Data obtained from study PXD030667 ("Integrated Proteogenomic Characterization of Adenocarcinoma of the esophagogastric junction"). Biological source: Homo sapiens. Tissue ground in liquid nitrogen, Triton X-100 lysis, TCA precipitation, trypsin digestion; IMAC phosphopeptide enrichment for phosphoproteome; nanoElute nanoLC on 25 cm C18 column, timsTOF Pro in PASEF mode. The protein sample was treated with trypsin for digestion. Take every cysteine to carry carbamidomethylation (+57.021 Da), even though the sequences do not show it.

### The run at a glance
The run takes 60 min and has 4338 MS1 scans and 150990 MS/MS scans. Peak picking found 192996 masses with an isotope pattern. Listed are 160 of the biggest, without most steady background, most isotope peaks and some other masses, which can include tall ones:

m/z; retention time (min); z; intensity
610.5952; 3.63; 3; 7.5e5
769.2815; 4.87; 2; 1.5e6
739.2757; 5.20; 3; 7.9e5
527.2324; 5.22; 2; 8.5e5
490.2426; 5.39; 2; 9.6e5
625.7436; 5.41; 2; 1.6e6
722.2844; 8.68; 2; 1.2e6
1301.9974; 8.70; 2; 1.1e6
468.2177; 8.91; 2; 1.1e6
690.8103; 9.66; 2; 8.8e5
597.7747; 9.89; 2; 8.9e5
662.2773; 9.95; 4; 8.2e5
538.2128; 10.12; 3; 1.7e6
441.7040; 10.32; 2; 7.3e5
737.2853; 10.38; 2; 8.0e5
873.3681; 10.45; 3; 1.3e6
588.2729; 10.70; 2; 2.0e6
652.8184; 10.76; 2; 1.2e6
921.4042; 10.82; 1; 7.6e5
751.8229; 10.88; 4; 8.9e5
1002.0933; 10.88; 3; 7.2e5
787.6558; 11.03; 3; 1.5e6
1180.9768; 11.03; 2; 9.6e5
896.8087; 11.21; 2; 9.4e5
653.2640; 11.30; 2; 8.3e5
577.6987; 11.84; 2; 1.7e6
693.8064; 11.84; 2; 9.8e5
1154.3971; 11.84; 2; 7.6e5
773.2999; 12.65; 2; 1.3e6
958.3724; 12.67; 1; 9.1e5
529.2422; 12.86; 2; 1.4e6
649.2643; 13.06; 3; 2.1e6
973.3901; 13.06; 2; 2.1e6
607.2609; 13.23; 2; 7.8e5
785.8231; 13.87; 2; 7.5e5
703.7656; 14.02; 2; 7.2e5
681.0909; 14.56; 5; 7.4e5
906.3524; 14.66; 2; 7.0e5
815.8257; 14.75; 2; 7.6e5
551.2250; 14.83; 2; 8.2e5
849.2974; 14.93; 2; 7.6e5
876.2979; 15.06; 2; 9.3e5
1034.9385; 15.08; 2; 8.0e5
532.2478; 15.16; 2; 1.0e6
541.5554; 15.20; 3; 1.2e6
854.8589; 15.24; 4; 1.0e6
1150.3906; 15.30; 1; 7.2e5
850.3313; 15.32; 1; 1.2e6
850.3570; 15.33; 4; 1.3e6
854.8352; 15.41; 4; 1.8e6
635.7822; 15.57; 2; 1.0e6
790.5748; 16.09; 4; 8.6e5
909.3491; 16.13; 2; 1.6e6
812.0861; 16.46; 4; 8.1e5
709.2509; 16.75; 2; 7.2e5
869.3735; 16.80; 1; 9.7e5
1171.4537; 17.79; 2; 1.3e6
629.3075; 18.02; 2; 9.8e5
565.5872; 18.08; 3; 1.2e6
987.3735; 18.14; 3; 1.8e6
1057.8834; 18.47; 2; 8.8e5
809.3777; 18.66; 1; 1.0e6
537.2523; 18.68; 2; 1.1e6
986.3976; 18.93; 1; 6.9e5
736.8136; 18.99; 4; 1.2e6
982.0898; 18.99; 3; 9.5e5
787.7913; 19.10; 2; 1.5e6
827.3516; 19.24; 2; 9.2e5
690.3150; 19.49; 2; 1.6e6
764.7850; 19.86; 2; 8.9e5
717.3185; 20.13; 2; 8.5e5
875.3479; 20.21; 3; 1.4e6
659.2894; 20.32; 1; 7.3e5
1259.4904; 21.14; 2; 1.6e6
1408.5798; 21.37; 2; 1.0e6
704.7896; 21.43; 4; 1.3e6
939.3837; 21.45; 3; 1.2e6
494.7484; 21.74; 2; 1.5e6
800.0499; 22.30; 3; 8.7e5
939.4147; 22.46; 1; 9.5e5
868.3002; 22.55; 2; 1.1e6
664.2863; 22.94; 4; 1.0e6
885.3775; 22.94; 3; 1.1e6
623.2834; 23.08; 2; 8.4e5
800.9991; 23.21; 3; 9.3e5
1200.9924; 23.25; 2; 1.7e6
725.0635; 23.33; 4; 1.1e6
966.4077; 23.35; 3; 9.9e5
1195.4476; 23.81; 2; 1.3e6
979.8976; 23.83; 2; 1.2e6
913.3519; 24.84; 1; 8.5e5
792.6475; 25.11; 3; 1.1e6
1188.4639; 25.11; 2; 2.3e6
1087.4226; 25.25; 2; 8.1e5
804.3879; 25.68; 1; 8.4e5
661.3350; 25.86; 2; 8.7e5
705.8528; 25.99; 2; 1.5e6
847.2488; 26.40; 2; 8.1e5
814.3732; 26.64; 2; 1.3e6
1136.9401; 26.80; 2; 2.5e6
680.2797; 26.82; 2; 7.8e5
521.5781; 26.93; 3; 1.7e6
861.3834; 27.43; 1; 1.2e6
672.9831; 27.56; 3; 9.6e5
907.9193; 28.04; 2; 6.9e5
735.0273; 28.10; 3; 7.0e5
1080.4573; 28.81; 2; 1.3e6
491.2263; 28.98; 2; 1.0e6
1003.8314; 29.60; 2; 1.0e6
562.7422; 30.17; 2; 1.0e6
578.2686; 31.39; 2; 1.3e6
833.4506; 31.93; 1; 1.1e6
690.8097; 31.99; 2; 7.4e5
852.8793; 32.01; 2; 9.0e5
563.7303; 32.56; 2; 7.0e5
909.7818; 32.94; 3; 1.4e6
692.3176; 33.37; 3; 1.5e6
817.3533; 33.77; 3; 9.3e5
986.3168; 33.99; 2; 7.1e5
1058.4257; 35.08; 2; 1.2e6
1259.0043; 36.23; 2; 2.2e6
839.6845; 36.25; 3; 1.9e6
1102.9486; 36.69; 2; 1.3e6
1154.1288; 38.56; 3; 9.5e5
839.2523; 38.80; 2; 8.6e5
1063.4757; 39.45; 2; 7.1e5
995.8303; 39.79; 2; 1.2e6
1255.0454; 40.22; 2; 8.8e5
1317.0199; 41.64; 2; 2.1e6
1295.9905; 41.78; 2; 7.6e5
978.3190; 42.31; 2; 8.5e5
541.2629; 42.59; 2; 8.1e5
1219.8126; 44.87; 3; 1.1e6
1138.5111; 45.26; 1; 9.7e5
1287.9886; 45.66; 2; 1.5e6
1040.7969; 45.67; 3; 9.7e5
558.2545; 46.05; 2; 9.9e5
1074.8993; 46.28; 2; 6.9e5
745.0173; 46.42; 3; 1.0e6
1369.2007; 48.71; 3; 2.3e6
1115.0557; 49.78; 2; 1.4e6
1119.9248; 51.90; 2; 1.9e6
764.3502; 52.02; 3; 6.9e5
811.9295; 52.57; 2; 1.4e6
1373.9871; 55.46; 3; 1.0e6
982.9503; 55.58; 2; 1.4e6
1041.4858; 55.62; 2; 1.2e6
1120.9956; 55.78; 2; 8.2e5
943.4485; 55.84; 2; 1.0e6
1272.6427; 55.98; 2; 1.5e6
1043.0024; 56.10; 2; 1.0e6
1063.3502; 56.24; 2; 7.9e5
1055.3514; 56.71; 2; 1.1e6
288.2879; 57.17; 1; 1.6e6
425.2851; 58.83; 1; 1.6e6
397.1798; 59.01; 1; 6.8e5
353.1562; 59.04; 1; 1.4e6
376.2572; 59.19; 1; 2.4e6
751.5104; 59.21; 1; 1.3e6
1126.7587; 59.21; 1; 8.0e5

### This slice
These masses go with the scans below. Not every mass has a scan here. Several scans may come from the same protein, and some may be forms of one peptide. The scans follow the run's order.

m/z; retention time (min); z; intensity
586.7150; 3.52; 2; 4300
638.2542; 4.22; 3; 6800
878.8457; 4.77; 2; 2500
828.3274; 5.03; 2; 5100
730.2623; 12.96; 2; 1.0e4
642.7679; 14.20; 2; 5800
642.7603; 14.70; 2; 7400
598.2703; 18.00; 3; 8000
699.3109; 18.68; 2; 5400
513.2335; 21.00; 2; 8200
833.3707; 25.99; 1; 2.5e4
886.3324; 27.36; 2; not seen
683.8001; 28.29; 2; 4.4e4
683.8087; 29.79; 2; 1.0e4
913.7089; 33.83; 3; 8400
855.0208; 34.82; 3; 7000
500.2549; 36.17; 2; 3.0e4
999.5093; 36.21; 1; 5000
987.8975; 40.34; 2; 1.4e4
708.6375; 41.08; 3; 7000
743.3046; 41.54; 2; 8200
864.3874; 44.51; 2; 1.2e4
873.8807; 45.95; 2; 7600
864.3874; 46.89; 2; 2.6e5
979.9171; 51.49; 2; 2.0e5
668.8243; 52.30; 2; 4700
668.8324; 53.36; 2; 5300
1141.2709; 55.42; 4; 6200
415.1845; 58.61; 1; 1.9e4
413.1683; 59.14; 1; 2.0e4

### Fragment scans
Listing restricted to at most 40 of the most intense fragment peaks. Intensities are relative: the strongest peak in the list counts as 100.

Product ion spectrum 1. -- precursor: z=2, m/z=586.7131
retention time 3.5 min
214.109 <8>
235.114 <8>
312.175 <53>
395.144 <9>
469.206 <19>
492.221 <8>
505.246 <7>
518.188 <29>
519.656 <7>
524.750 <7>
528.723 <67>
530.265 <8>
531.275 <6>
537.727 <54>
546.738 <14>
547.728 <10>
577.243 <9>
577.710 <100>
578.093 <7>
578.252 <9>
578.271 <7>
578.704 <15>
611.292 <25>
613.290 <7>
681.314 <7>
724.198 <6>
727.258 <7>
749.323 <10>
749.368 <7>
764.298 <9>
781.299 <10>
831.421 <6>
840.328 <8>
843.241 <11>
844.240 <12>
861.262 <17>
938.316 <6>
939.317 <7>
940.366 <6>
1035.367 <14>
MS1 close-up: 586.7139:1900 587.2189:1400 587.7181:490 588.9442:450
Assigned peaks: {"y2": 312.175, "b3": 395.144, "y8-H3PO4²⁺": 469.206, "y8²⁺": 518.188, "parent-H3PO4²⁺": 537.727, "parent-H2O²⁺": 577.710, "y5": 611.292, "PCS(+79.97)PSD internal": 724.198, "y7-H3PO4": 840.328, "b7-H2O": 843.241, "b7-H2O 13C": 844.240, "b7": 861.262, "y7": 938.316, "y7 13C": 939.317, "y8": 1035.367}
Candidates, best first:
1) HPCS(+79.97)PSDHR 0.98

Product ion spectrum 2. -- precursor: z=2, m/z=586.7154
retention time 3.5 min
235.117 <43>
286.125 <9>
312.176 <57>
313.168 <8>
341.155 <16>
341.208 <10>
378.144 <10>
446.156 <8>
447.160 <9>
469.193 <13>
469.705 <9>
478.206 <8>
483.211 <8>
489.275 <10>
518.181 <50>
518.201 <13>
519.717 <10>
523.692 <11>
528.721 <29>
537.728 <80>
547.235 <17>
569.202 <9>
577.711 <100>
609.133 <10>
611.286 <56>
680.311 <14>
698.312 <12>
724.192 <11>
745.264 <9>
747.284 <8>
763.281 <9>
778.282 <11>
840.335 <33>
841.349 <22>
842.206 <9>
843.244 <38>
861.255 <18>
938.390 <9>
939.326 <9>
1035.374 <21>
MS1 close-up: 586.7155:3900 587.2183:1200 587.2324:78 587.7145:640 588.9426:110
The same precursor as scan 1 and at about the same time. Recurring here: scan 1's b7, y2, y5 and y8²⁺.
Assigned peaks: {"b2": 235.117, "y2": 312.176, "y8-H3PO4²⁺": 469.193, "y8²⁺": 518.181, "parent-H3PO4²⁺": 537.728, "parent-H2O²⁺": 577.711, "y5": 611.286, "y6-H3PO4": 680.311, "PCS(+79.97)PSD internal": 724.192, "b7-H3PO4": 763.281, "y6": 778.282, "y7-H3PO4": 840.335, "b7-H2O": 843.244, "b7": 861.255}
Candidates, best first:
1) HPCS(+79.97)PSDHR 0.99

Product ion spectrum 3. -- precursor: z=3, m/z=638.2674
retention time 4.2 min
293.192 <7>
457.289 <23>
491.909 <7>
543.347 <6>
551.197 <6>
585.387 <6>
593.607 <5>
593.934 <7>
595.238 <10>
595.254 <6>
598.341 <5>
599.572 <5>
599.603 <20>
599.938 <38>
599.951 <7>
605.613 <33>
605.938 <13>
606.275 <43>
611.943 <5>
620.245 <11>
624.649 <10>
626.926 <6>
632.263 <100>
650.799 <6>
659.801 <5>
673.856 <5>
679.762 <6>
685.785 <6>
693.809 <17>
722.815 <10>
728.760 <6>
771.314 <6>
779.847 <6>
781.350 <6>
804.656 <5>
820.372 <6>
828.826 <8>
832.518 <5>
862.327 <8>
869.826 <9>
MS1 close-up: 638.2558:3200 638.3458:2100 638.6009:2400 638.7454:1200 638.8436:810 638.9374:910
Assigned peaks: {"y5²⁺": 293.192, "y4": 457.289, "b10-H3PO4²⁺": 551.197, "y5": 585.387, "y15³⁺": 595.254, "parent-H3PO4³⁺": 605.613, "parent-H2O³⁺": 632.263, "y11-NH3²⁺": 650.799, "b12-H3PO4²⁺": 679.762, "y12-H3PO4²⁺": 693.809, "b12²⁺": 728.760, "y13²⁺": 771.314}
Candidates, best first:
1) EKNGS(+79.97)EEDDDEKPGKR 0.90

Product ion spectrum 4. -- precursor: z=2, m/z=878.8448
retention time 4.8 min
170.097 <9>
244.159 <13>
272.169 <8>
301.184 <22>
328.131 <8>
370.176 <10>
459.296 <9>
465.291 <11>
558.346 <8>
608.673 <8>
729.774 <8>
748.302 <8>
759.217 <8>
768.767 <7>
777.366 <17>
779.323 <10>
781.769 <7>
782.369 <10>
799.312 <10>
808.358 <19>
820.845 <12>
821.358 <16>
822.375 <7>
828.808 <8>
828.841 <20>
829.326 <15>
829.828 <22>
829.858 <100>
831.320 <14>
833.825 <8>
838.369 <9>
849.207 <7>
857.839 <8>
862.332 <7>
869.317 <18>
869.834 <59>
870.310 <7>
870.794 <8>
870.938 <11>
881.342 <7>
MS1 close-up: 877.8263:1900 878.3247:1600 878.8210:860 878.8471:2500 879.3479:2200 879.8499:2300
Assigned peaks: {"y3": 301.184, "b13-NH3²⁺": 768.767, "parent-H3PO4²⁺": 829.858, "parent-H2O²⁺": 869.834}
Candidates, best first:
1) EKNGS(+79.97)EEDDDEKPGK 0.60

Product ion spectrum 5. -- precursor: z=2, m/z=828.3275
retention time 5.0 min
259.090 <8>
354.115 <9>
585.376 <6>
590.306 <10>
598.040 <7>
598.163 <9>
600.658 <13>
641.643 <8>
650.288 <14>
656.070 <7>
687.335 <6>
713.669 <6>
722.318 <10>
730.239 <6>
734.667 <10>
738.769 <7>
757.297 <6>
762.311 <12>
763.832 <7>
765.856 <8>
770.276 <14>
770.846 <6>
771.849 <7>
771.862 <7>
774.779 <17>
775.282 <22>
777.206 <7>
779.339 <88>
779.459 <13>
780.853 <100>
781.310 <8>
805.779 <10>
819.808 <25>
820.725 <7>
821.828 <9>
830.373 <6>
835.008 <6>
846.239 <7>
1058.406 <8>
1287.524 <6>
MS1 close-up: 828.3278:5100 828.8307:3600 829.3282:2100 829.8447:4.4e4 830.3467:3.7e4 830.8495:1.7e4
Assigned peaks: {"y5": 585.376, "y11-H2O²⁺": 650.288, "y13-H3PO4²⁺": 722.318, "y13-H2O²⁺": 762.311, "parent-H3PO4²⁺": 779.339, "parent-NH3²⁺": 819.808}
Candidates, best first:
1) NGS(+79.97)EEDDDEKPGKR 0.60

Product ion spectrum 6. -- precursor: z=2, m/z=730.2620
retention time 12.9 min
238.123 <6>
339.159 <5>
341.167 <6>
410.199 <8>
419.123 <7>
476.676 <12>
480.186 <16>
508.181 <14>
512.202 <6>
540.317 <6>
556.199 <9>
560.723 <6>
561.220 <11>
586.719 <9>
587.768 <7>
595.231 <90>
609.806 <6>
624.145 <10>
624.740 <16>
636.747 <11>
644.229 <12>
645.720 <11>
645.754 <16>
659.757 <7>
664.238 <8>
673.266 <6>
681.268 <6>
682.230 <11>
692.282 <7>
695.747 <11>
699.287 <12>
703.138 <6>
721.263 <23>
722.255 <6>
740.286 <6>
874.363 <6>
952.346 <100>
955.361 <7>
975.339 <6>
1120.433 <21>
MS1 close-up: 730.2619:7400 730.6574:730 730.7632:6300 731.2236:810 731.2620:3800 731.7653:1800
Assigned peaks: {"b5-H3PO4": 410.199, "y8²⁺": 476.676, "a5": 480.186, "b5": 508.181, "y9²⁺": 512.202, "y10²⁺": 560.723, "y11-H3PO4²⁺": 595.231, "y11²⁺": 644.229, "y12-H3PO4²⁺": 645.754, "parent-H3PO4²⁺": 681.268, "parent-H2O²⁺": 721.263, "y6-H2O": 722.255, "y8": 952.346, "b10-H2O": 975.339, "y10": 1120.433}
Candidates, best first:
1) ATS(+79.97)PAPDADSCCK 0.90

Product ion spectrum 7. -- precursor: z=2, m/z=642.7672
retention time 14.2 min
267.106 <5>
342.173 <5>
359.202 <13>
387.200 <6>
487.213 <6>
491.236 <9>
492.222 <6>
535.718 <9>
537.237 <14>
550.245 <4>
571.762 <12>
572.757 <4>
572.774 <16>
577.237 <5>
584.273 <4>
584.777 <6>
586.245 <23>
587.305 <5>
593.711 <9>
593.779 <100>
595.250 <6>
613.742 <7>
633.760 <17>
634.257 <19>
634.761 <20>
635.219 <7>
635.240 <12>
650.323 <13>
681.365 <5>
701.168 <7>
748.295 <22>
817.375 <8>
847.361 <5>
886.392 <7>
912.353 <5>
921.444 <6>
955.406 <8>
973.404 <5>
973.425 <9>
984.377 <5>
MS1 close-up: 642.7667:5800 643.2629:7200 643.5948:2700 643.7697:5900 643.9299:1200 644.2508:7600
Assigned peaks: {"b2": 267.106, "y3": 387.200, "b5": 537.237, "parent-H3PO4²⁺": 593.779, "parent-H2O²⁺": 633.760, "parent-NH3²⁺": 634.257, "parent-NH3²⁺ 13C": 634.761, "y6-H3PO4": 650.323, "y6": 748.295, "y7": 847.361}
Candidates, best first:
1) EHNGVPPS(+79.97)PDR 0.90

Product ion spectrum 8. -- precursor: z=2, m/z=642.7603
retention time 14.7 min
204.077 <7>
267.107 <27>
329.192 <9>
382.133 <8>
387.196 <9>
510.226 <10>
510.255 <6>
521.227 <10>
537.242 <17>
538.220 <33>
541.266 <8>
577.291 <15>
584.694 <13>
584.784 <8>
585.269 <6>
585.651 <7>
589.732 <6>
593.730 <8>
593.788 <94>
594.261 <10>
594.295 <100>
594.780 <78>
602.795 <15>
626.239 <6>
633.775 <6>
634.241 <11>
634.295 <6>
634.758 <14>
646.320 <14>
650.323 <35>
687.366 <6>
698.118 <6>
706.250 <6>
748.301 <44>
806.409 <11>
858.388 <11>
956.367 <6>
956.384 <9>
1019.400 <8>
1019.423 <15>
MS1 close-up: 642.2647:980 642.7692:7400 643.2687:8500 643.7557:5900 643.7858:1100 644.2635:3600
Same precursor as scan 7. Recurring here: scan 7's b2, b5, y3 and y6.
Assigned peaks: {"b2": 267.107, "y3": 387.196, "b5": 537.242, "parent-H3PO4²⁺": 593.788, "parent-H3PO4²⁺ 13C": 594.295, "parent-H2O²⁺": 633.775, "b6": 634.295, "y6-H3PO4": 650.323, "y6": 748.301, "y8-H3PO4": 806.409}
Candidates, best first:
1) EHNGVPPS(+79.97)PDR 0.90

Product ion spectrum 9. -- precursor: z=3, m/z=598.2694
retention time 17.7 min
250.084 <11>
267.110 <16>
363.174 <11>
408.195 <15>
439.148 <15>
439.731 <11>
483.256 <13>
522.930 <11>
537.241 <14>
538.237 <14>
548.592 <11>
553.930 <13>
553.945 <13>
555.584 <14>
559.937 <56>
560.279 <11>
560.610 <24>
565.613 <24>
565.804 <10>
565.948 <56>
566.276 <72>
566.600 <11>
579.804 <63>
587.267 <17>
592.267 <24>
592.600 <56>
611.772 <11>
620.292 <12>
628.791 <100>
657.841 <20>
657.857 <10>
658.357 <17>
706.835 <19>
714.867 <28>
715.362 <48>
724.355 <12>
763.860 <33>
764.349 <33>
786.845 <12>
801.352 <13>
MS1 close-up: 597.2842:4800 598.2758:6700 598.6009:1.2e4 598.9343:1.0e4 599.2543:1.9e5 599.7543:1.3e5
Assigned peaks: {"b2": 267.110, "b5": 537.241, "parent-H3PO4³⁺": 565.613, "y11-H3PO4²⁺": 579.804, "parent-H2O³⁺": 592.267, "parent-NH3³⁺": 592.600, "b12-H2O²⁺": 620.292, "y11²⁺": 628.791, "y13-H3PO4²⁺": 657.841, "y13²⁺": 706.835, "y14-H3PO4²⁺": 714.867, "y14-H3PO4²⁺ 13C": 715.362, "y14²⁺": 763.860, "b8-NH3": 801.352}
Candidates, best first:
1) EHNGVPPSPDRAPPS(+79.97)R 0.35
2) EHNGVPPS(+79.97)PDRAPPSR 0.20

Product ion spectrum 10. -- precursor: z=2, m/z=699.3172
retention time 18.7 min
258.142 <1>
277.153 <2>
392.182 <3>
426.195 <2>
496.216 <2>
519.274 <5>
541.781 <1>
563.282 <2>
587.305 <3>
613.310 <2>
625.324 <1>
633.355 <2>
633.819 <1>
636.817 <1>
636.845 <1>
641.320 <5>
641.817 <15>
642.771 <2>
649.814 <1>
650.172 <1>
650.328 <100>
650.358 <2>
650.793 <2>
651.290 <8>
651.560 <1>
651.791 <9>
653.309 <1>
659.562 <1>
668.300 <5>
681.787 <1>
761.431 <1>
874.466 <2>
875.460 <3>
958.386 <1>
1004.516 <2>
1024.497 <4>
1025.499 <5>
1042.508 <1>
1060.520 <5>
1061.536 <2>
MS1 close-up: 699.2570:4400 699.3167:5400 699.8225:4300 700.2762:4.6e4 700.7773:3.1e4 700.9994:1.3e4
Assigned peaks: {"y2-H2O": 258.142, "b5-H3PO4": 426.195, "y4": 519.274, "y10²⁺": 587.305, "parent-H3PO4²⁺": 650.328, "b7-H3PO4": 668.300, "y7": 874.466, "b10-H3PO4": 1024.497, "b10-H3PO4 13C": 1025.499, "y9-H2O": 1042.508, "y9": 1060.520}
Candidates, best first:
1) GS(+79.97)IGENQIKDEK 0.99

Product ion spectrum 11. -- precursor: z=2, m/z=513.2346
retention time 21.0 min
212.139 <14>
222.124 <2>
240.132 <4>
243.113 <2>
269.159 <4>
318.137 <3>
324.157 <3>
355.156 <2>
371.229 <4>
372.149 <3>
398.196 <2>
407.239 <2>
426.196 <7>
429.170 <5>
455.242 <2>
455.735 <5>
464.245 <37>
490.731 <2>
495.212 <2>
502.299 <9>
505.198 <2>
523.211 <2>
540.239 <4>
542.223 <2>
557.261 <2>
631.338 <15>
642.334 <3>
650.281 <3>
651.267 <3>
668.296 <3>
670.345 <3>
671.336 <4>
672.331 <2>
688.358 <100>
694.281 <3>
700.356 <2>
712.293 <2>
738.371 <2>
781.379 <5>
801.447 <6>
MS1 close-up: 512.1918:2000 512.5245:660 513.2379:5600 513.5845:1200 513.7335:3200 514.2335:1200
Assigned peaks: {"b3-H3PO4": 240.132, "y3-NH3": 371.229, "ENQ internal": 372.149, "b5-H3PO4": 426.196, "GENQ internal": 429.170, "parent-H3PO4²⁺": 464.245, "y4": 502.299, "b6-H3PO4": 540.239, "y5": 631.338, "b7-H3PO4": 668.296, "y6-H2O": 670.345, "y6-NH3": 671.336, "y6": 688.358, "b8-H3PO4": 781.379, "y7": 801.447}
Candidates, best first:
1) GS(+79.97)IGENQIK 0.99

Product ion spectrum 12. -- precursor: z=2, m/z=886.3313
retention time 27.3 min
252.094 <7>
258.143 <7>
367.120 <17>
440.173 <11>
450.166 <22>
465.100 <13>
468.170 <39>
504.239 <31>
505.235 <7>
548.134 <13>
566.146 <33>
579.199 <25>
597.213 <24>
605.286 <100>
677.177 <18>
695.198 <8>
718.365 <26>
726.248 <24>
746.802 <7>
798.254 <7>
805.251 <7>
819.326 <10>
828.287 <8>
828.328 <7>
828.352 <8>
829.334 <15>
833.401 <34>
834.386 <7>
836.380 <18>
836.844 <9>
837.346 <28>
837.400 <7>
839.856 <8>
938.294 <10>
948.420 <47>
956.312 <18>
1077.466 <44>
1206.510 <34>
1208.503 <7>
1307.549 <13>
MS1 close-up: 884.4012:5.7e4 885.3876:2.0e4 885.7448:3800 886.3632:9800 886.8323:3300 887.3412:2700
Assigned peaks: {"b3-H3PO4": 252.094, "y2-NH3": 258.143, "b4-H3PO4": 367.120, "b4": 465.100, "b5-H3PO4": 468.170, "y4": 504.239, "b5-H2O": 548.134, "b5": 566.146, "b6-H3PO4": 597.213, "y5": 605.286, "b6-H2O": 677.177, "b6": 695.198, "y6": 718.365, "b7-H3PO4": 726.248, "y7": 833.401, "parent-H3PO4²⁺": 837.346, "y8": 948.420, "b9-H3PO4": 956.312, "y9": 1077.466, "y10": 1206.510, "y11": 1307.549}
Candidates, best first:
1) (-17.03)-QAS(+79.97)DTEEDDITDNQK 0.99

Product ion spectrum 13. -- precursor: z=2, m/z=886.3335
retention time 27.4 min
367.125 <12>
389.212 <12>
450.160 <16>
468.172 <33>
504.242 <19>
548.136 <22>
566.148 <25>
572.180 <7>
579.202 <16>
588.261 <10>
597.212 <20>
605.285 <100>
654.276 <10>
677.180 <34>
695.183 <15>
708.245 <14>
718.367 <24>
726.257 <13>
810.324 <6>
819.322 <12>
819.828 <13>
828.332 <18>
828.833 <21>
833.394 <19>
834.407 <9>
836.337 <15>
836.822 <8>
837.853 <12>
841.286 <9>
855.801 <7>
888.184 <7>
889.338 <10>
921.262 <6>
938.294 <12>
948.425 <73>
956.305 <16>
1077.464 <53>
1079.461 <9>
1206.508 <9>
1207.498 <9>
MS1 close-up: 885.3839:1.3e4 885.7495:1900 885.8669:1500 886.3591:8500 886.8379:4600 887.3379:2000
The same precursor as scan 12 and at about the same time. Shared peaks include scan 12's b6, y4, y5, y6, y7, y8, y9 and y10.
Assigned peaks: {"b4-H3PO4": 367.125, "y3": 389.212, "b5-H3PO4": 468.172, "y4": 504.242, "b5-H2O": 548.136, "b5": 566.148, "y5-NH3": 588.261, "b6-H3PO4": 597.212, "y5": 605.285, "y11²⁺": 654.276, "b6-H2O": 677.180, "b6": 695.183, "y6": 718.367, "b7-H3PO4": 726.257, "y7": 833.394, "b8-H3PO4": 841.286, "b8-H2O": 921.262, "y8": 948.425, "b9-H3PO4": 956.305, "y9": 1077.464, "y10": 1206.508}
Candidates, best first:
1) (-17.03)-QAS(+79.97)DTEEDDITDNQK 0.95

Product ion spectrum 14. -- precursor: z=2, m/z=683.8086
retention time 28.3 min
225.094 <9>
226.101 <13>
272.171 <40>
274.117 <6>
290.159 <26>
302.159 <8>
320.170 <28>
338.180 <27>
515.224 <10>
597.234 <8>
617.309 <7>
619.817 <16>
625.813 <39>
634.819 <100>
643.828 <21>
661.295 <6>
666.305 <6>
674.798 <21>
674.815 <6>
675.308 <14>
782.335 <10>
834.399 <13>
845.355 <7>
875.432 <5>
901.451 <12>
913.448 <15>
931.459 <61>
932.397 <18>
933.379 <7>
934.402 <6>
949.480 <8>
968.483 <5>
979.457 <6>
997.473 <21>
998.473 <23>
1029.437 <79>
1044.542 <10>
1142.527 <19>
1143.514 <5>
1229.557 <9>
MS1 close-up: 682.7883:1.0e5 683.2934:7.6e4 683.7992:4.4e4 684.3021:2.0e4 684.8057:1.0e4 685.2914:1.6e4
Assigned peaks: {"y2": 272.171, "b3-H2O": 320.170, "b3": 338.180, "y9²⁺": 515.224, "y5": 597.234, "parent-H3PO4²⁺": 634.819, "parent-H2O²⁺": 674.798, "parent-NH3²⁺": 675.308, "y8-H3PO4": 834.399, "y7": 845.355, "y9-H3PO4": 931.459, "y8": 932.397, "b10-H3PO4": 997.473, "b10-H3PO4 13C": 998.473, "y9": 1029.437, "y10-H3PO4": 1044.542, "y10": 1142.527, "y11": 1229.557}
Candidates, best first:
1) HSLPSTFASS(+79.97)PR 0.95

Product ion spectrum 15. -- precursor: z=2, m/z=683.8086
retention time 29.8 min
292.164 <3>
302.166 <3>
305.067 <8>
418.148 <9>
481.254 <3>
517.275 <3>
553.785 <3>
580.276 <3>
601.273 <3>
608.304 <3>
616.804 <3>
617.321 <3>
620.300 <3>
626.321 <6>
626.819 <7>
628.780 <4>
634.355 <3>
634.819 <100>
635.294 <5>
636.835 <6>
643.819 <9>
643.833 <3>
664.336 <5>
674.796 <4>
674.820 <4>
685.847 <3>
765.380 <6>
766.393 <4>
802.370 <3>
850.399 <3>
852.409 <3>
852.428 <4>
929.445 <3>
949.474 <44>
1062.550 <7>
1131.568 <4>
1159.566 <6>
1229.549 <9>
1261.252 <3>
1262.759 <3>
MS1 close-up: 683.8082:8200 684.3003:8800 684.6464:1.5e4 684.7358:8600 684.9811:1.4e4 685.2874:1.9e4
Assigned peaks: {"b2": 305.067, "b3": 418.148, "y5": 517.275, "parent-H3PO4²⁺": 634.819, "y6": 664.336, "parent-H2O²⁺": 674.796, "y7": 765.380, "y8": 852.428, "y9": 949.474, "y10": 1062.550, "y11-H3PO4": 1131.568, "y11": 1229.549}
Candidates, best first:
1) HS(+79.97)LPSTFASSPR 0.99

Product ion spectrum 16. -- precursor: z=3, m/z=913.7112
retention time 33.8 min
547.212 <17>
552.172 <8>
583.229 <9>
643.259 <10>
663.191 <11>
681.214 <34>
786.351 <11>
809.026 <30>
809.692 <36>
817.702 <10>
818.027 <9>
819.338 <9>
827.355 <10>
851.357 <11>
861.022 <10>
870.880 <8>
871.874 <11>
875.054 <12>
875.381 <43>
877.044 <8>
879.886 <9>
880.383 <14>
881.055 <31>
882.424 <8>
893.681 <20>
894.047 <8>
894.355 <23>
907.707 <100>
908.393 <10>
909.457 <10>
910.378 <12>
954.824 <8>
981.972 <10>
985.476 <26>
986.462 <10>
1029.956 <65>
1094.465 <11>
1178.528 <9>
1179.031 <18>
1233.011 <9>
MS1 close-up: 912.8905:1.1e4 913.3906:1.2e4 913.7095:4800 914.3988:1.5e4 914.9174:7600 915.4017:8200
Assigned peaks: {"b5": 552.172, "b6-H3PO4": 583.229, "b6-H2O": 663.191, "b6": 681.214, "parent-H3PO4³⁺": 881.055, "parent-H2O³⁺": 907.707, "y17²⁺": 1029.956, "y18²⁺": 1094.465, "y20²⁺": 1178.528, "y20²⁺ 13C": 1179.031}
Candidates, best first:
1) ESS(+79.97)PAEPSQAGAYDRLS(+79.97)PHHWEK 0.40
2) ES(+79.97)SPAEPSQAGAYDRLS(+79.97)PHHWEK 0.10
3) ESS(+79.97)PAEPSQAGAY(+79.97)DRLSPHHWEK 0.05

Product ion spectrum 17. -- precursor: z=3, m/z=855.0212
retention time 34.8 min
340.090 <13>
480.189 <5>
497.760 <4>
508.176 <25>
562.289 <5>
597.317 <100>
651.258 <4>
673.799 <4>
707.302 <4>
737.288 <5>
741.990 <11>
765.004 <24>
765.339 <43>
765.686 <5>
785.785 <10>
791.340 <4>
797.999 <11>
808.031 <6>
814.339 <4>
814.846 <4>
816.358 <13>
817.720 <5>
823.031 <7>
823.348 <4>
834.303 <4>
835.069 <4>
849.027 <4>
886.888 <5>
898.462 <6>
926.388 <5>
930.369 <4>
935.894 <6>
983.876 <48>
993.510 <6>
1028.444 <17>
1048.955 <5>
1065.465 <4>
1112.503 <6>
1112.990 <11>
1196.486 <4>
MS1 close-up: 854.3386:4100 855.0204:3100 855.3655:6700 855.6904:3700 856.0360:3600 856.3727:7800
Compared with scan 6, the neutral mass is about 1103.53 Da heavier. Recurring here: scan 6's b5. Moved by the same mass, divided by the ion's charge: that scan's y8²⁺ to 1028.444 (y18²⁺ here), y10²⁺ to 1112.503 (y20²⁺ here).
Assigned peaks: {"b3": 340.090, "b5": 508.176, "y5": 597.317, "b14²⁺": 785.785, "b15²⁺": 834.303, "parent-H2O³⁺": 849.027, "y15²⁺": 886.888, "b18²⁺": 983.876, "y9": 993.510, "y18²⁺": 1028.444, "y20²⁺": 1112.503}
Candidates, best first:
1) ATS(+79.97)PAPDADSCCKEPLADPPPMR 0.80
2) AT(+79.97)SPAPDADSCCKEPLADPPPMR 0.10

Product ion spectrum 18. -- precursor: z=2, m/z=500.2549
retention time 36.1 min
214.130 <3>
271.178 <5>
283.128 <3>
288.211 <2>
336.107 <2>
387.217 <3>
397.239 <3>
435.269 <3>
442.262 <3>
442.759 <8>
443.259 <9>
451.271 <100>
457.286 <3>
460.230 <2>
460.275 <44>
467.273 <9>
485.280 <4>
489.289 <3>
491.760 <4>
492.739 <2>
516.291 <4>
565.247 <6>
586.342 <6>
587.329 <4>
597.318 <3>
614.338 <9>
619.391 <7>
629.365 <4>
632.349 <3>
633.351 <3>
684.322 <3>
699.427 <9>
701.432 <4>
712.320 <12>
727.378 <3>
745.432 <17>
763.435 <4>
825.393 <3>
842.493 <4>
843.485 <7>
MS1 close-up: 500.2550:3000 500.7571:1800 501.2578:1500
Assigned peaks: {"b2": 214.130, "y2-NH3": 271.178, "b5²⁺": 283.128, "y3": 435.269, "parent-H3PO4²⁺": 451.271, "b5-H3PO4": 467.273, "y4-NH3": 489.289, "b5": 565.247, "b6-H3PO4": 614.338, "y5": 619.391, "a6": 684.322, "b6": 712.320, "y7-H3PO4": 745.432, "b7": 825.393}
Candidates, best first:
1) RGS(+79.97)LAFIR 0.99

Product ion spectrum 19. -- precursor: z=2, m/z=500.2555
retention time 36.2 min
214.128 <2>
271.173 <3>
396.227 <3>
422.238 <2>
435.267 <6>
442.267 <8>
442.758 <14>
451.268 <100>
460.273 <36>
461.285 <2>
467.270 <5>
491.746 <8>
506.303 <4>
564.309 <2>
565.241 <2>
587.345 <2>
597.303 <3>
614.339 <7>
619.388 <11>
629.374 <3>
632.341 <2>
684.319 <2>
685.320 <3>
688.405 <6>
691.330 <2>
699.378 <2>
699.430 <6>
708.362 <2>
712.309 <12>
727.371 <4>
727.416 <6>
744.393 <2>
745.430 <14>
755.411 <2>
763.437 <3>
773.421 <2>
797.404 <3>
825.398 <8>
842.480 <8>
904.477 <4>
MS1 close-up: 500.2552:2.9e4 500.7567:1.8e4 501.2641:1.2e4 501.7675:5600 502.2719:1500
The same precursor as scan 18 and at about the same time. Shared peaks include that scan's b2, b5, b6, b7, y3 and y5.
Assigned peaks: {"b2": 214.128, "y2-NH3": 271.173, "b4-H3PO4": 396.227, "y3": 435.267, "parent-H3PO4²⁺": 451.268, "b5-H3PO4": 467.270, "parent-NH3²⁺": 491.746, "y4": 506.303, "b5": 565.241, "b6-H3PO4": 614.339, "y5": 619.388, "a6": 684.319, "y6-H3PO4": 688.405, "b6": 712.309, "b7-H3PO4": 727.416, "y7-H3PO4": 745.430, "b7": 825.398}
Candidates, best first:
1) RGS(+79.97)LAFIR 0.99

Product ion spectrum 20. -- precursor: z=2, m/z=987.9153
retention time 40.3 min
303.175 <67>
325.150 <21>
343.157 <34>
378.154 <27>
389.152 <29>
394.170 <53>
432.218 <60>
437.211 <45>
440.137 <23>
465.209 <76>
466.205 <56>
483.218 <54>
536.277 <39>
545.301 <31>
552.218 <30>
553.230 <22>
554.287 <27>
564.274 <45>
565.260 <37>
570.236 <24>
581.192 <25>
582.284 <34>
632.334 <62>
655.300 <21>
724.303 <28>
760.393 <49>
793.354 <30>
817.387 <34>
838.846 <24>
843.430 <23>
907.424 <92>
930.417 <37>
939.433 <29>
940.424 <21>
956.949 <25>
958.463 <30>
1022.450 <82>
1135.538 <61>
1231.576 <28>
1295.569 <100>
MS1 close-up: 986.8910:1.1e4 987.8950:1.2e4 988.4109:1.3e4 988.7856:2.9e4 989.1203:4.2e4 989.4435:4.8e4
Assigned peaks: {"y2": 303.175, "b3-H2O": 325.150, "b3": 343.157, "y3": 432.218, "b5-H3PO4": 483.218, "y4": 545.301, "b5": 581.192, "b6-H3PO4": 582.284, "y5": 632.334, "y6": 760.393, "y14-H3PO4²⁺": 817.387, "y7-CH4SO": 843.430, "y7": 907.424, "y8": 1022.450, "y9": 1135.538, "y10": 1295.569}
Candidates, best first:
1) ENVS(+79.97)AVCLDM(+15.99)QSLEQR 0.99

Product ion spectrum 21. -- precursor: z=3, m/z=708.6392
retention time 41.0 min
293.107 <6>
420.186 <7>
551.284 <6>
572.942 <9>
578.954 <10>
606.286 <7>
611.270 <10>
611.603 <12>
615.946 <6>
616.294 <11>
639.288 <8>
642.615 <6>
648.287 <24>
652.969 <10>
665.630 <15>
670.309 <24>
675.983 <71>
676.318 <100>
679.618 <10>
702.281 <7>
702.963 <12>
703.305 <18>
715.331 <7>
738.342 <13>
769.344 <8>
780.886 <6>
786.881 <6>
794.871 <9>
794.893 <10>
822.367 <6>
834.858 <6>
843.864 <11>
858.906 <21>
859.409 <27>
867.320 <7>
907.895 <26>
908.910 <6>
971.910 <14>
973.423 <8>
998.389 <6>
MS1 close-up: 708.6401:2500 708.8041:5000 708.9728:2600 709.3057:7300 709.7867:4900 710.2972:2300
Assigned peaks: {"y3-H2O": 420.186, "y4": 551.284, "parent-H3PO4³⁺": 675.983, "parent-H3PO4³⁺ 13C": 676.318, "parent-NH3³⁺": 702.963, "b13-H3PO4²⁺": 738.342, "b7-H3PO4": 769.344, "b14-H3PO4²⁺": 794.871, "b14-H2O²⁺": 834.858, "b14²⁺": 843.864, "b15-H3PO4²⁺": 858.906, "b15-H3PO4²⁺ 13C": 859.409, "b7": 867.320, "b15²⁺": 907.895}
Candidates, best first:
1) S(+79.97)IRDAEDMVTHHTLQQY 0.85

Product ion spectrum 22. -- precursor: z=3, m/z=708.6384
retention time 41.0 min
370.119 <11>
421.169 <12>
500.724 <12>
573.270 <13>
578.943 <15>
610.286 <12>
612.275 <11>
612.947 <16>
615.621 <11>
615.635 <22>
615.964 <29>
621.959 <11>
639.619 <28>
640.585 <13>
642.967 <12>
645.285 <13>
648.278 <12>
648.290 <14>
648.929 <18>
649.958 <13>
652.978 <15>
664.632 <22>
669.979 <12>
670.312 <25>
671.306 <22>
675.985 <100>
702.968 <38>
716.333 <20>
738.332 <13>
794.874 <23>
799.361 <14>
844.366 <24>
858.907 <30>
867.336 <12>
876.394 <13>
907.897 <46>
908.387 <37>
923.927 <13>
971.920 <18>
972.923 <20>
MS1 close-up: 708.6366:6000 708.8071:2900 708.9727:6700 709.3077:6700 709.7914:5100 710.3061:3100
Assigned peaks: {"y3-NH3": 421.169, "y16³⁺": 652.978, "parent-H3PO4³⁺": 675.985, "parent-NH3³⁺": 702.968, "b13-H3PO4²⁺": 738.332, "b14-H3PO4²⁺": 794.874, "y14²⁺": 844.366, "b15-H3PO4²⁺": 858.907, "b7": 867.336, "b15²⁺": 907.897, "b16²⁺": 971.920}
Candidates, best first:
1) S(+79.97)IRDAEDMVTHHTLQQY 0.60

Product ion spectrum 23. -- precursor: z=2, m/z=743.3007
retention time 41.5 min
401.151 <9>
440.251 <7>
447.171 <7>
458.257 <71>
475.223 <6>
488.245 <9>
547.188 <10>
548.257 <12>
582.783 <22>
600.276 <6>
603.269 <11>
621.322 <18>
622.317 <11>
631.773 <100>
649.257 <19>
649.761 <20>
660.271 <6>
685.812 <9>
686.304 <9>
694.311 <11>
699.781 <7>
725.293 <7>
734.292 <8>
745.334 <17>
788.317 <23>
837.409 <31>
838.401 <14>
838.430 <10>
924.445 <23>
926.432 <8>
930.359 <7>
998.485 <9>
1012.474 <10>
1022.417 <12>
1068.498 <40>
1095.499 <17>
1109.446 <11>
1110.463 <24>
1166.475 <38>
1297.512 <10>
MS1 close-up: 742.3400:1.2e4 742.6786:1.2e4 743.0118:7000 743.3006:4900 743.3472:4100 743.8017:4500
Assigned peaks: {"y4-H2O": 440.251, "y4": 458.257, "y11-H3PO4²⁺": 600.276, "y5": 621.322, "y11²⁺": 649.257, "y11²⁺ 13C": 649.761, "parent-H3PO4²⁺": 694.311, "y12²⁺": 699.781, "parent-H2O²⁺": 734.292, "y6": 788.317, "y7-H3PO4": 837.409, "y8-H3PO4": 924.445, "b9-H3PO4": 930.359, "y8": 1022.417, "y10-H3PO4": 1068.498, "y9": 1109.446, "y10": 1166.475, "y11": 1297.512}
Candidates, best first:
1) STMGSSFS(+79.97)YPDVK 0.98

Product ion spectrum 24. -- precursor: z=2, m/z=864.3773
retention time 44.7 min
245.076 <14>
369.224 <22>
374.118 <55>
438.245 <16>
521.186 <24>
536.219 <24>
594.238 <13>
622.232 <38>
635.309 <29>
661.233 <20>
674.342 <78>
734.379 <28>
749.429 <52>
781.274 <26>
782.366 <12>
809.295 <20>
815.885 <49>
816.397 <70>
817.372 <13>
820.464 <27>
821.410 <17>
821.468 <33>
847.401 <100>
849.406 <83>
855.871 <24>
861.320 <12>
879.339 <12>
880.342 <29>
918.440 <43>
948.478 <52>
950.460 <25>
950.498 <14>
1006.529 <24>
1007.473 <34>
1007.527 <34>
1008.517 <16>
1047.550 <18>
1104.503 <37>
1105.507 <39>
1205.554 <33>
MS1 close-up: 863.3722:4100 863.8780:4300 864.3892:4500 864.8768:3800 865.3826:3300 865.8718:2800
Assigned peaks: {"y5": 635.309, "y6": 734.379, "b7": 781.274, "b8-H3PO4": 782.366, "parent-NH3²⁺": 855.871, "b8": 880.342}
Candidates, best first:
1) S(+79.97)PSTDNVVNVDFTPR 0.65
2) SPST(+79.97)DNVVNVDFTPR 0.15
3) SPS(+79.97)TDNVVNVDFTPR 0.10

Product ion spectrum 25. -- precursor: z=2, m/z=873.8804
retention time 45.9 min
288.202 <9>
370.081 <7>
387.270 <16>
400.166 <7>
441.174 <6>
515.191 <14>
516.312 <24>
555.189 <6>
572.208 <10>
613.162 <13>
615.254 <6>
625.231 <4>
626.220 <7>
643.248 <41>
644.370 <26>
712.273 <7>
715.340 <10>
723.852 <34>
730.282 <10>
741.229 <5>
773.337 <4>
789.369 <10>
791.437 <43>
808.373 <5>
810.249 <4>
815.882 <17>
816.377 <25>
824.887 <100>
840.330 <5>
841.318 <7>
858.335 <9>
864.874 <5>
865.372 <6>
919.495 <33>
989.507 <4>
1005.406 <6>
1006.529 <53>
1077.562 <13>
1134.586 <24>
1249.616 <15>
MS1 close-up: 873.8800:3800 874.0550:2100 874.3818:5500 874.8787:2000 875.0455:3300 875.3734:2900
Assigned peaks: {"y2": 288.202, "b3": 370.081, "y3": 387.270, "b4-H3PO4": 400.166, "b5-H3PO4": 515.191, "y4": 516.312, "b6-H3PO4": 572.208, "b5": 613.162, "b7-H3PO4": 643.248, "y5": 644.370, "y13-H3PO4²⁺": 723.852, "b8-H3PO4": 730.282, "b7": 741.229, "y14-H3PO4²⁺": 789.369, "y6": 791.437, "b8-H2O": 810.249, "parent-H3PO4²⁺": 824.887, "b9-H3PO4": 858.335, "parent-H2O²⁺": 864.874, "parent-H2O²⁺ 13C": 865.372, "y7": 919.495, "y8-NH3": 989.507, "b10-H3PO4": 1005.406, "y8": 1006.529, "y9": 1077.562, "y10": 1134.586, "y11": 1249.616}
Candidates, best first:
1) AMS(+79.97)QDGASQFQEVIR 0.99

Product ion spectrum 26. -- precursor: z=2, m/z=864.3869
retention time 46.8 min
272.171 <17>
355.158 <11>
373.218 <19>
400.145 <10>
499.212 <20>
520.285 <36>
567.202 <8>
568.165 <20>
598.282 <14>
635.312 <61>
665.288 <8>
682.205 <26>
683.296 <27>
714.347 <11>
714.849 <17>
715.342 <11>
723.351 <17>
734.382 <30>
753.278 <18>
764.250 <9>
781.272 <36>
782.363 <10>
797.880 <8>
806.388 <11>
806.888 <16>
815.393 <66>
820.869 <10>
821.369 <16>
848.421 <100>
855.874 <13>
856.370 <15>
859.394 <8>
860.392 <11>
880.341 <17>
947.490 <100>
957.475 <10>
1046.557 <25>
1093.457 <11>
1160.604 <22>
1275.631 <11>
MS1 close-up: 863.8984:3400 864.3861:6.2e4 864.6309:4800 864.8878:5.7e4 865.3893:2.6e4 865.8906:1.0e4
Assigned peaks: {"y2": 272.171, "b4-H3PO4": 355.158, "y3": 373.218, "y4": 520.285, "b5": 568.165, "y5": 635.312, "b6": 682.205, "b7-H3PO4": 683.296, "y13-H3PO4²⁺": 723.351, "y6": 734.382, "a7": 753.278, "b7-NH3": 764.250, "b7": 781.272, "b8-H3PO4": 782.363, "parent-H3PO4²⁺": 815.393, "y14²⁺": 820.869, "y14²⁺ 13C": 821.369, "y7": 848.421, "parent-NH3²⁺": 855.874, "parent-NH3²⁺ 13C": 856.370, "b8": 880.341, "y8": 947.490, "y9": 1046.557, "b10": 1093.457, "y10": 1160.604, "y11": 1275.631}
Candidates, best first:
1) SPS(+79.97)TDNVVNVDFTPR 0.60
2) SPST(+79.97)DNVVNVDFTPR 0.30
3) S(+79.97)PSTDNVVNVDFTPR 0.05

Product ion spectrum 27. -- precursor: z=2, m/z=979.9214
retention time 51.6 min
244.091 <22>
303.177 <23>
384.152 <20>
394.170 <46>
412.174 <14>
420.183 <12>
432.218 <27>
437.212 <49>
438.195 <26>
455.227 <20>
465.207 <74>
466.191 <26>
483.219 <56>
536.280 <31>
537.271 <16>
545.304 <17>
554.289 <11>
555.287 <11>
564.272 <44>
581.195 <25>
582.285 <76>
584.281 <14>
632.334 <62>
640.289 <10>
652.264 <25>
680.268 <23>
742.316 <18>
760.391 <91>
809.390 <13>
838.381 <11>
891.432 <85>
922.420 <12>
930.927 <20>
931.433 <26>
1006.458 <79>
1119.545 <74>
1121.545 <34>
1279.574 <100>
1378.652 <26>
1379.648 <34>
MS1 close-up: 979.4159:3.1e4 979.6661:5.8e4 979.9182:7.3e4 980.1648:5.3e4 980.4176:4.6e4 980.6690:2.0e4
Against scan 20, the neutral mass is about 15.99 Da lighter. Recurring here: that scan's b5, y2, y3, y4, y5 and y6. Moved by the same mass: scan 20's y7 to 891.432, y8 to 1006.458, y9 to 1119.545, y10 to 1279.574.
Assigned peaks: {"b2": 244.091, "y2": 303.177, "y3": 432.218, "b5-H3PO4": 483.219, "y4": 545.304, "b5": 581.195, "b6-H3PO4": 582.285, "y5": 632.334, "y10²⁺": 640.289, "a6": 652.264, "b6": 680.268, "b7-H3PO4": 742.316, "y6": 760.391, "y14-H3PO4²⁺": 809.390, "y7": 891.432, "parent-H3PO4²⁺": 930.927, "parent-H3PO4²⁺ 13C": 931.433, "y8": 1006.458, "y9": 1119.545, "y10": 1279.574, "y11": 1378.652, "y11 13C": 1379.648}
Candidates, best first:
1) ENVS(+79.97)AVCLDMQSLEQR 0.99

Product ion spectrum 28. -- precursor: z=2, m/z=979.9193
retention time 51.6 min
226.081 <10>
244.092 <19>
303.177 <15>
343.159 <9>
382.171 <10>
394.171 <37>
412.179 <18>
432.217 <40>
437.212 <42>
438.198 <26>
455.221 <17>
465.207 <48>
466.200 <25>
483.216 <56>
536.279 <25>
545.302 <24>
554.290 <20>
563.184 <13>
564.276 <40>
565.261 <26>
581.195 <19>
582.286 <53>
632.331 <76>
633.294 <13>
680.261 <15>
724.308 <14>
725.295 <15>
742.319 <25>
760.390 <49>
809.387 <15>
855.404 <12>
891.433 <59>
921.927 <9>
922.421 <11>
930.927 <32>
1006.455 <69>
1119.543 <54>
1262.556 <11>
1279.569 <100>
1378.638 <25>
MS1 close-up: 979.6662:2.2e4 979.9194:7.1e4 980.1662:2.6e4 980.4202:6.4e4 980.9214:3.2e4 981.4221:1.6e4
The same precursor as scan 27 and at about the same time. Recurring here: that scan's y4, y5, y6, y7, y8, y9, y10 and y11.
Assigned peaks: {"b2-H2O": 226.081, "b2": 244.092, "y2": 303.177, "b3": 343.159, "b4-H3PO4": 412.179, "y3": 432.217, "b5-H3PO4": 483.216, "y4": 545.302, "b5-H2O": 563.184, "b5": 581.195, "b6-H3PO4": 582.286, "y5": 632.331, "b6": 680.261, "b7-H3PO4": 742.319, "y6": 760.390, "y14-H3PO4²⁺": 809.387, "b8-H3PO4": 855.404, "y7": 891.433, "parent-H3PO4²⁺": 930.927, "y8": 1006.455, "y9": 1119.543, "y10": 1279.569, "y11": 1378.638}
Candidates, best first:
1) ENVS(+79.97)AVCLDMQSLEQR 0.99

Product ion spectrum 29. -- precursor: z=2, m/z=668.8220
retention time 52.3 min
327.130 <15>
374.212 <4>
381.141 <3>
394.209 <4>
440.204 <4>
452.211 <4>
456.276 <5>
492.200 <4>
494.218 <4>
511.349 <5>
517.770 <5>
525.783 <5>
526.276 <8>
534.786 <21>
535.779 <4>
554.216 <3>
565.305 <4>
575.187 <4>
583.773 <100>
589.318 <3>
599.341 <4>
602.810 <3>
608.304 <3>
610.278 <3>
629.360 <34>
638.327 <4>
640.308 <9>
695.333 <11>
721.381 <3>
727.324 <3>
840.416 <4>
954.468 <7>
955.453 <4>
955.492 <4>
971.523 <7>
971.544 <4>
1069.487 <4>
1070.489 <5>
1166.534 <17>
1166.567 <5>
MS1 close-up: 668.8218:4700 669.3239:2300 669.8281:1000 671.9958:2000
Assigned peaks: {"PDN internal": 327.130, "y4-NH3": 456.276, "y10-H3PO4²⁺": 534.786, "y10²⁺": 583.773, "y6-H3PO4": 629.360, "y5": 640.308, "y6": 727.324, "y7": 840.416, "y8": 954.468, "y9-H3PO4": 971.523, "y9": 1069.487, "y9 13C": 1070.489, "y10": 1166.534}
Candidates, best first:
1) GLPDNISS(+79.97)VLNK 0.75
2) GLPDNIS(+79.97)SVLNK 0.25

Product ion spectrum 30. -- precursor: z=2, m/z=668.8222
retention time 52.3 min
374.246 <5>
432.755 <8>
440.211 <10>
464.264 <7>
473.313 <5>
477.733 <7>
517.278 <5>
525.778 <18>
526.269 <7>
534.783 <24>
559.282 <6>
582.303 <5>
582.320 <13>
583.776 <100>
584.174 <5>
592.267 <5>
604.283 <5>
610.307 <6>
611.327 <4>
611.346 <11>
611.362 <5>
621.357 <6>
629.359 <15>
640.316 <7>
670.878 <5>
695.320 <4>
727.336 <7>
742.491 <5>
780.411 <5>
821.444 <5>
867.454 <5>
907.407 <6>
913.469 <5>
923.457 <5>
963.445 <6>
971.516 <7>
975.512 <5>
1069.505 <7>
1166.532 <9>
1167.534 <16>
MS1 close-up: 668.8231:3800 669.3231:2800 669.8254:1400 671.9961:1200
Assigned peaks: {"y3": 374.246, "LPDN internal": 440.211, "y4": 473.313, "y8²⁺": 477.733, "y10-H3PO4²⁺": 534.783, "y10²⁺": 583.776, "y6-H3PO4": 629.359, "y11²⁺": 640.316, "y6": 727.336, "y9-H3PO4": 971.516, "y9": 1069.505, "y10": 1166.532}
Candidates, best first:
1) GLPDNIS(+79.97)SVLNK 0.55
2) GLPDNISS(+79.97)VLNK 0.45

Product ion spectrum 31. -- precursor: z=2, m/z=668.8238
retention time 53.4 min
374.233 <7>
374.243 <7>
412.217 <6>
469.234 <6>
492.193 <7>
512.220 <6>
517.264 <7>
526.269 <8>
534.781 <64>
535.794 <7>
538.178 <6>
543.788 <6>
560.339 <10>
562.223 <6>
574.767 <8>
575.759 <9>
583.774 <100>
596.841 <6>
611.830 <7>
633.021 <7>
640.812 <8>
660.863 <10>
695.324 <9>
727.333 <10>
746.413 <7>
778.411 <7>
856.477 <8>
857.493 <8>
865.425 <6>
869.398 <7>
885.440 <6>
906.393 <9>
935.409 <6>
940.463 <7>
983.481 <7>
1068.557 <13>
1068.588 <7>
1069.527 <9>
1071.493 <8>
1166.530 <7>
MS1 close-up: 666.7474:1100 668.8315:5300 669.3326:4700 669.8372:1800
Assigned peaks: {"y3": 374.243, "y10-H3PO4²⁺": 534.781, "y5": 560.339, "y10-H2O²⁺": 574.767, "y10²⁺": 583.774, "y6": 727.333, "y8-H3PO4": 856.477, "b9-H3PO4": 865.425, "y10-H3PO4": 1068.557, "y10": 1166.530}
Candidates, best first:
1) GLPDNIS(+79.97)SVLNK 0.85

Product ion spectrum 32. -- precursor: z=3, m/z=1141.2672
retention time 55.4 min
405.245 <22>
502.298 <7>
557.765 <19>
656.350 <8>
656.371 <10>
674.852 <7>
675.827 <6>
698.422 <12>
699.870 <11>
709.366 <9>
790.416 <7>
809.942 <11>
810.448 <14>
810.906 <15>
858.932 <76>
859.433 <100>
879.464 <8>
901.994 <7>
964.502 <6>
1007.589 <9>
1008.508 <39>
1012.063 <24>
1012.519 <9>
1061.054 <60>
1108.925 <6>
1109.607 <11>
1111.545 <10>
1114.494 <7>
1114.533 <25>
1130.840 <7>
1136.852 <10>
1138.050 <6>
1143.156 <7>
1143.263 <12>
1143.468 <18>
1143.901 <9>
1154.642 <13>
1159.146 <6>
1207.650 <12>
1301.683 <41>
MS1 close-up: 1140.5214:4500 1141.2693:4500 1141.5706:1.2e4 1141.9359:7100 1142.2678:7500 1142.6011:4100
Assigned peaks: {"PPPLP internal": 502.298, "y10²⁺": 557.765, "y6": 656.371, "b14²⁺": 699.870, "b7": 709.366, "b8-H2O": 790.416, "y16-H3PO4²⁺": 809.942, "y16-H3PO4²⁺ 13C": 810.448, "y16²⁺": 858.932, "y16²⁺ 13C": 859.433, "b9": 879.464, "b18²⁺": 901.994, "b10": 1008.508, "y20-H3PO4²⁺": 1012.063, "y19²⁺": 1012.519, "y20²⁺": 1061.054, "y10": 1114.533, "b23²⁺": 1154.642, "y23²⁺": 1207.650, "b13": 1301.683}
Candidates, best first:
1) AQHLSATVAEPPVPPPLPPPTPLPPPS(+79.97)PPSEVK 0.85

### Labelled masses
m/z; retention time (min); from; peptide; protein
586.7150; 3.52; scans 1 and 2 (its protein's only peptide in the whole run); HPCS(+79.97)PSDHR; SRSF12 (rests on one peptide)
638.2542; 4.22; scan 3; EKNGS(+79.97)EEDDDEKPGKR; UBN2
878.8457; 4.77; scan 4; EKNGS(+79.97)EEDDDEKPGK (uncertain); UBN2, if the peptide is right
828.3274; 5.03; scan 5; NGS(+79.97)EEDDDEKPGKR (uncertain); UBN2, if the peptide is right
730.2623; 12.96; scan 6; ATS(+79.97)PAPDADSCCK; KDF1 (or a close relative)
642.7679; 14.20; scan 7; EHNGVPPS(+79.97)PDR; KDF1 (or a close relative)
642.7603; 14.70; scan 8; EHNGVPPS(+79.97)PDR; KDF1 (or a close relative)
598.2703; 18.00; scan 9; EHNGVPPSPDRAPPS(+79.97)R (only a guess); KDF1 (or a close relative), if the peptide is right
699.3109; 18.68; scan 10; GS(+79.97)IGENQIKDEK; CALD1
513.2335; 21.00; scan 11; GS(+79.97)IGENQIK; CALD1
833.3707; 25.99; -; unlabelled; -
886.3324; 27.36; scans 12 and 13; (-17.03)-QAS(+79.97)DTEEDDITDNQK; UBN2
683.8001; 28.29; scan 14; HSLPSTFASS(+79.97)PR; KDF1 (or a close relative)
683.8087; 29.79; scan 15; HS(+79.97)LPSTFASSPR; KDF1 (or a close relative)
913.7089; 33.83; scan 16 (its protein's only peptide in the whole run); ESS(+79.97)PAEPSQAGAYDRLS(+79.97)PHHWEK (only a guess); ZNF174, if the peptide is right (rests on one peptide)
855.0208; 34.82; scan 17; ATS(+79.97)PAPDADSCCKEPLADPPPMR (site uncertain); KDF1 (or a close relative)
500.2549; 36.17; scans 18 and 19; RGS(+79.97)LAFIR; SLC9A3
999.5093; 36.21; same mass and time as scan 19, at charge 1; RGS(+79.97)LAFIR; SLC9A3
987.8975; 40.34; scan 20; ENVS(+79.97)AVCLDM(+15.99)QSLEQR; SLC9A3
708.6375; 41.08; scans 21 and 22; S(+79.97)IRDAEDMVTHHTLQQY; SLC9A3
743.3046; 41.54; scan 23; STMGSSFS(+79.97)YPDVK; KDF1 (or a close relative)
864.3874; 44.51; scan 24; S(+79.97)PSTDNVVNVDFTPR (site uncertain); SLC9A3
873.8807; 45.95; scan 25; AMS(+79.97)QDGASQFQEVIR; UGP2
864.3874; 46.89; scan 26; SPS(+79.97)TDNVVNVDFTPR (site uncertain); SLC9A3
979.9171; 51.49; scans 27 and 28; ENVS(+79.97)AVCLDMQSLEQR; SLC9A3
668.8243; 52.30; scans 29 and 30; GLPDNISS(+79.97)VLNK (site uncertain); UGP2
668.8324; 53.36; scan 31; GLPDNIS(+79.97)SVLNK; UGP2
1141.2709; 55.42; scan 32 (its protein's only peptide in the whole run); AQHLSATVAEPPVPPPLPPPTPLPPPS(+79.97)PPSEVK; ZNF526 (rests on one peptide)
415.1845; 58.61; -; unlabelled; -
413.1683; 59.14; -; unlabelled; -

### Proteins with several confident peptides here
- Scans 3, 12 and 13: 2 peptides of Ubinuclein-2 (UBN2, Q6ZU65). These scans cover residues 248-262 and 580-595 of its 1347 residues. Scans 4 and 5 may belong here too.
- Scans 6, 7, 8, 14, 15, 17 and 23: 5 peptides of Keratinocyte differentiation factor 1 (KDF1, Q8NAX2). These scans cover residues 130-140, 153-165 and 177-211 of its 398 residues. Scan 9 may belong here too.
- Scans 10 and 11: 2 peptides of Isoform 4 of Caldesmon (CALD1, Q05682-4). These scans cover residues 201-212 of its 538 residues.
- Scans 18, 19, 20, 21, 24, 26, 27 and 28: 4 peptides of Sodium/hydrogen exchanger 3 (SLC9A3, P48764). These scans cover residues 553-575, 589-604 and 607-623 of its 834 residues. Scan 22 may belong here too.
- Scans 25, 29, 30 and 31: 2 peptides of UTP--glucose-1-phosphate uridylyltransferase (UGP2, Q16851). These scans cover residues 11-25 and 96-107 of its 508 residues.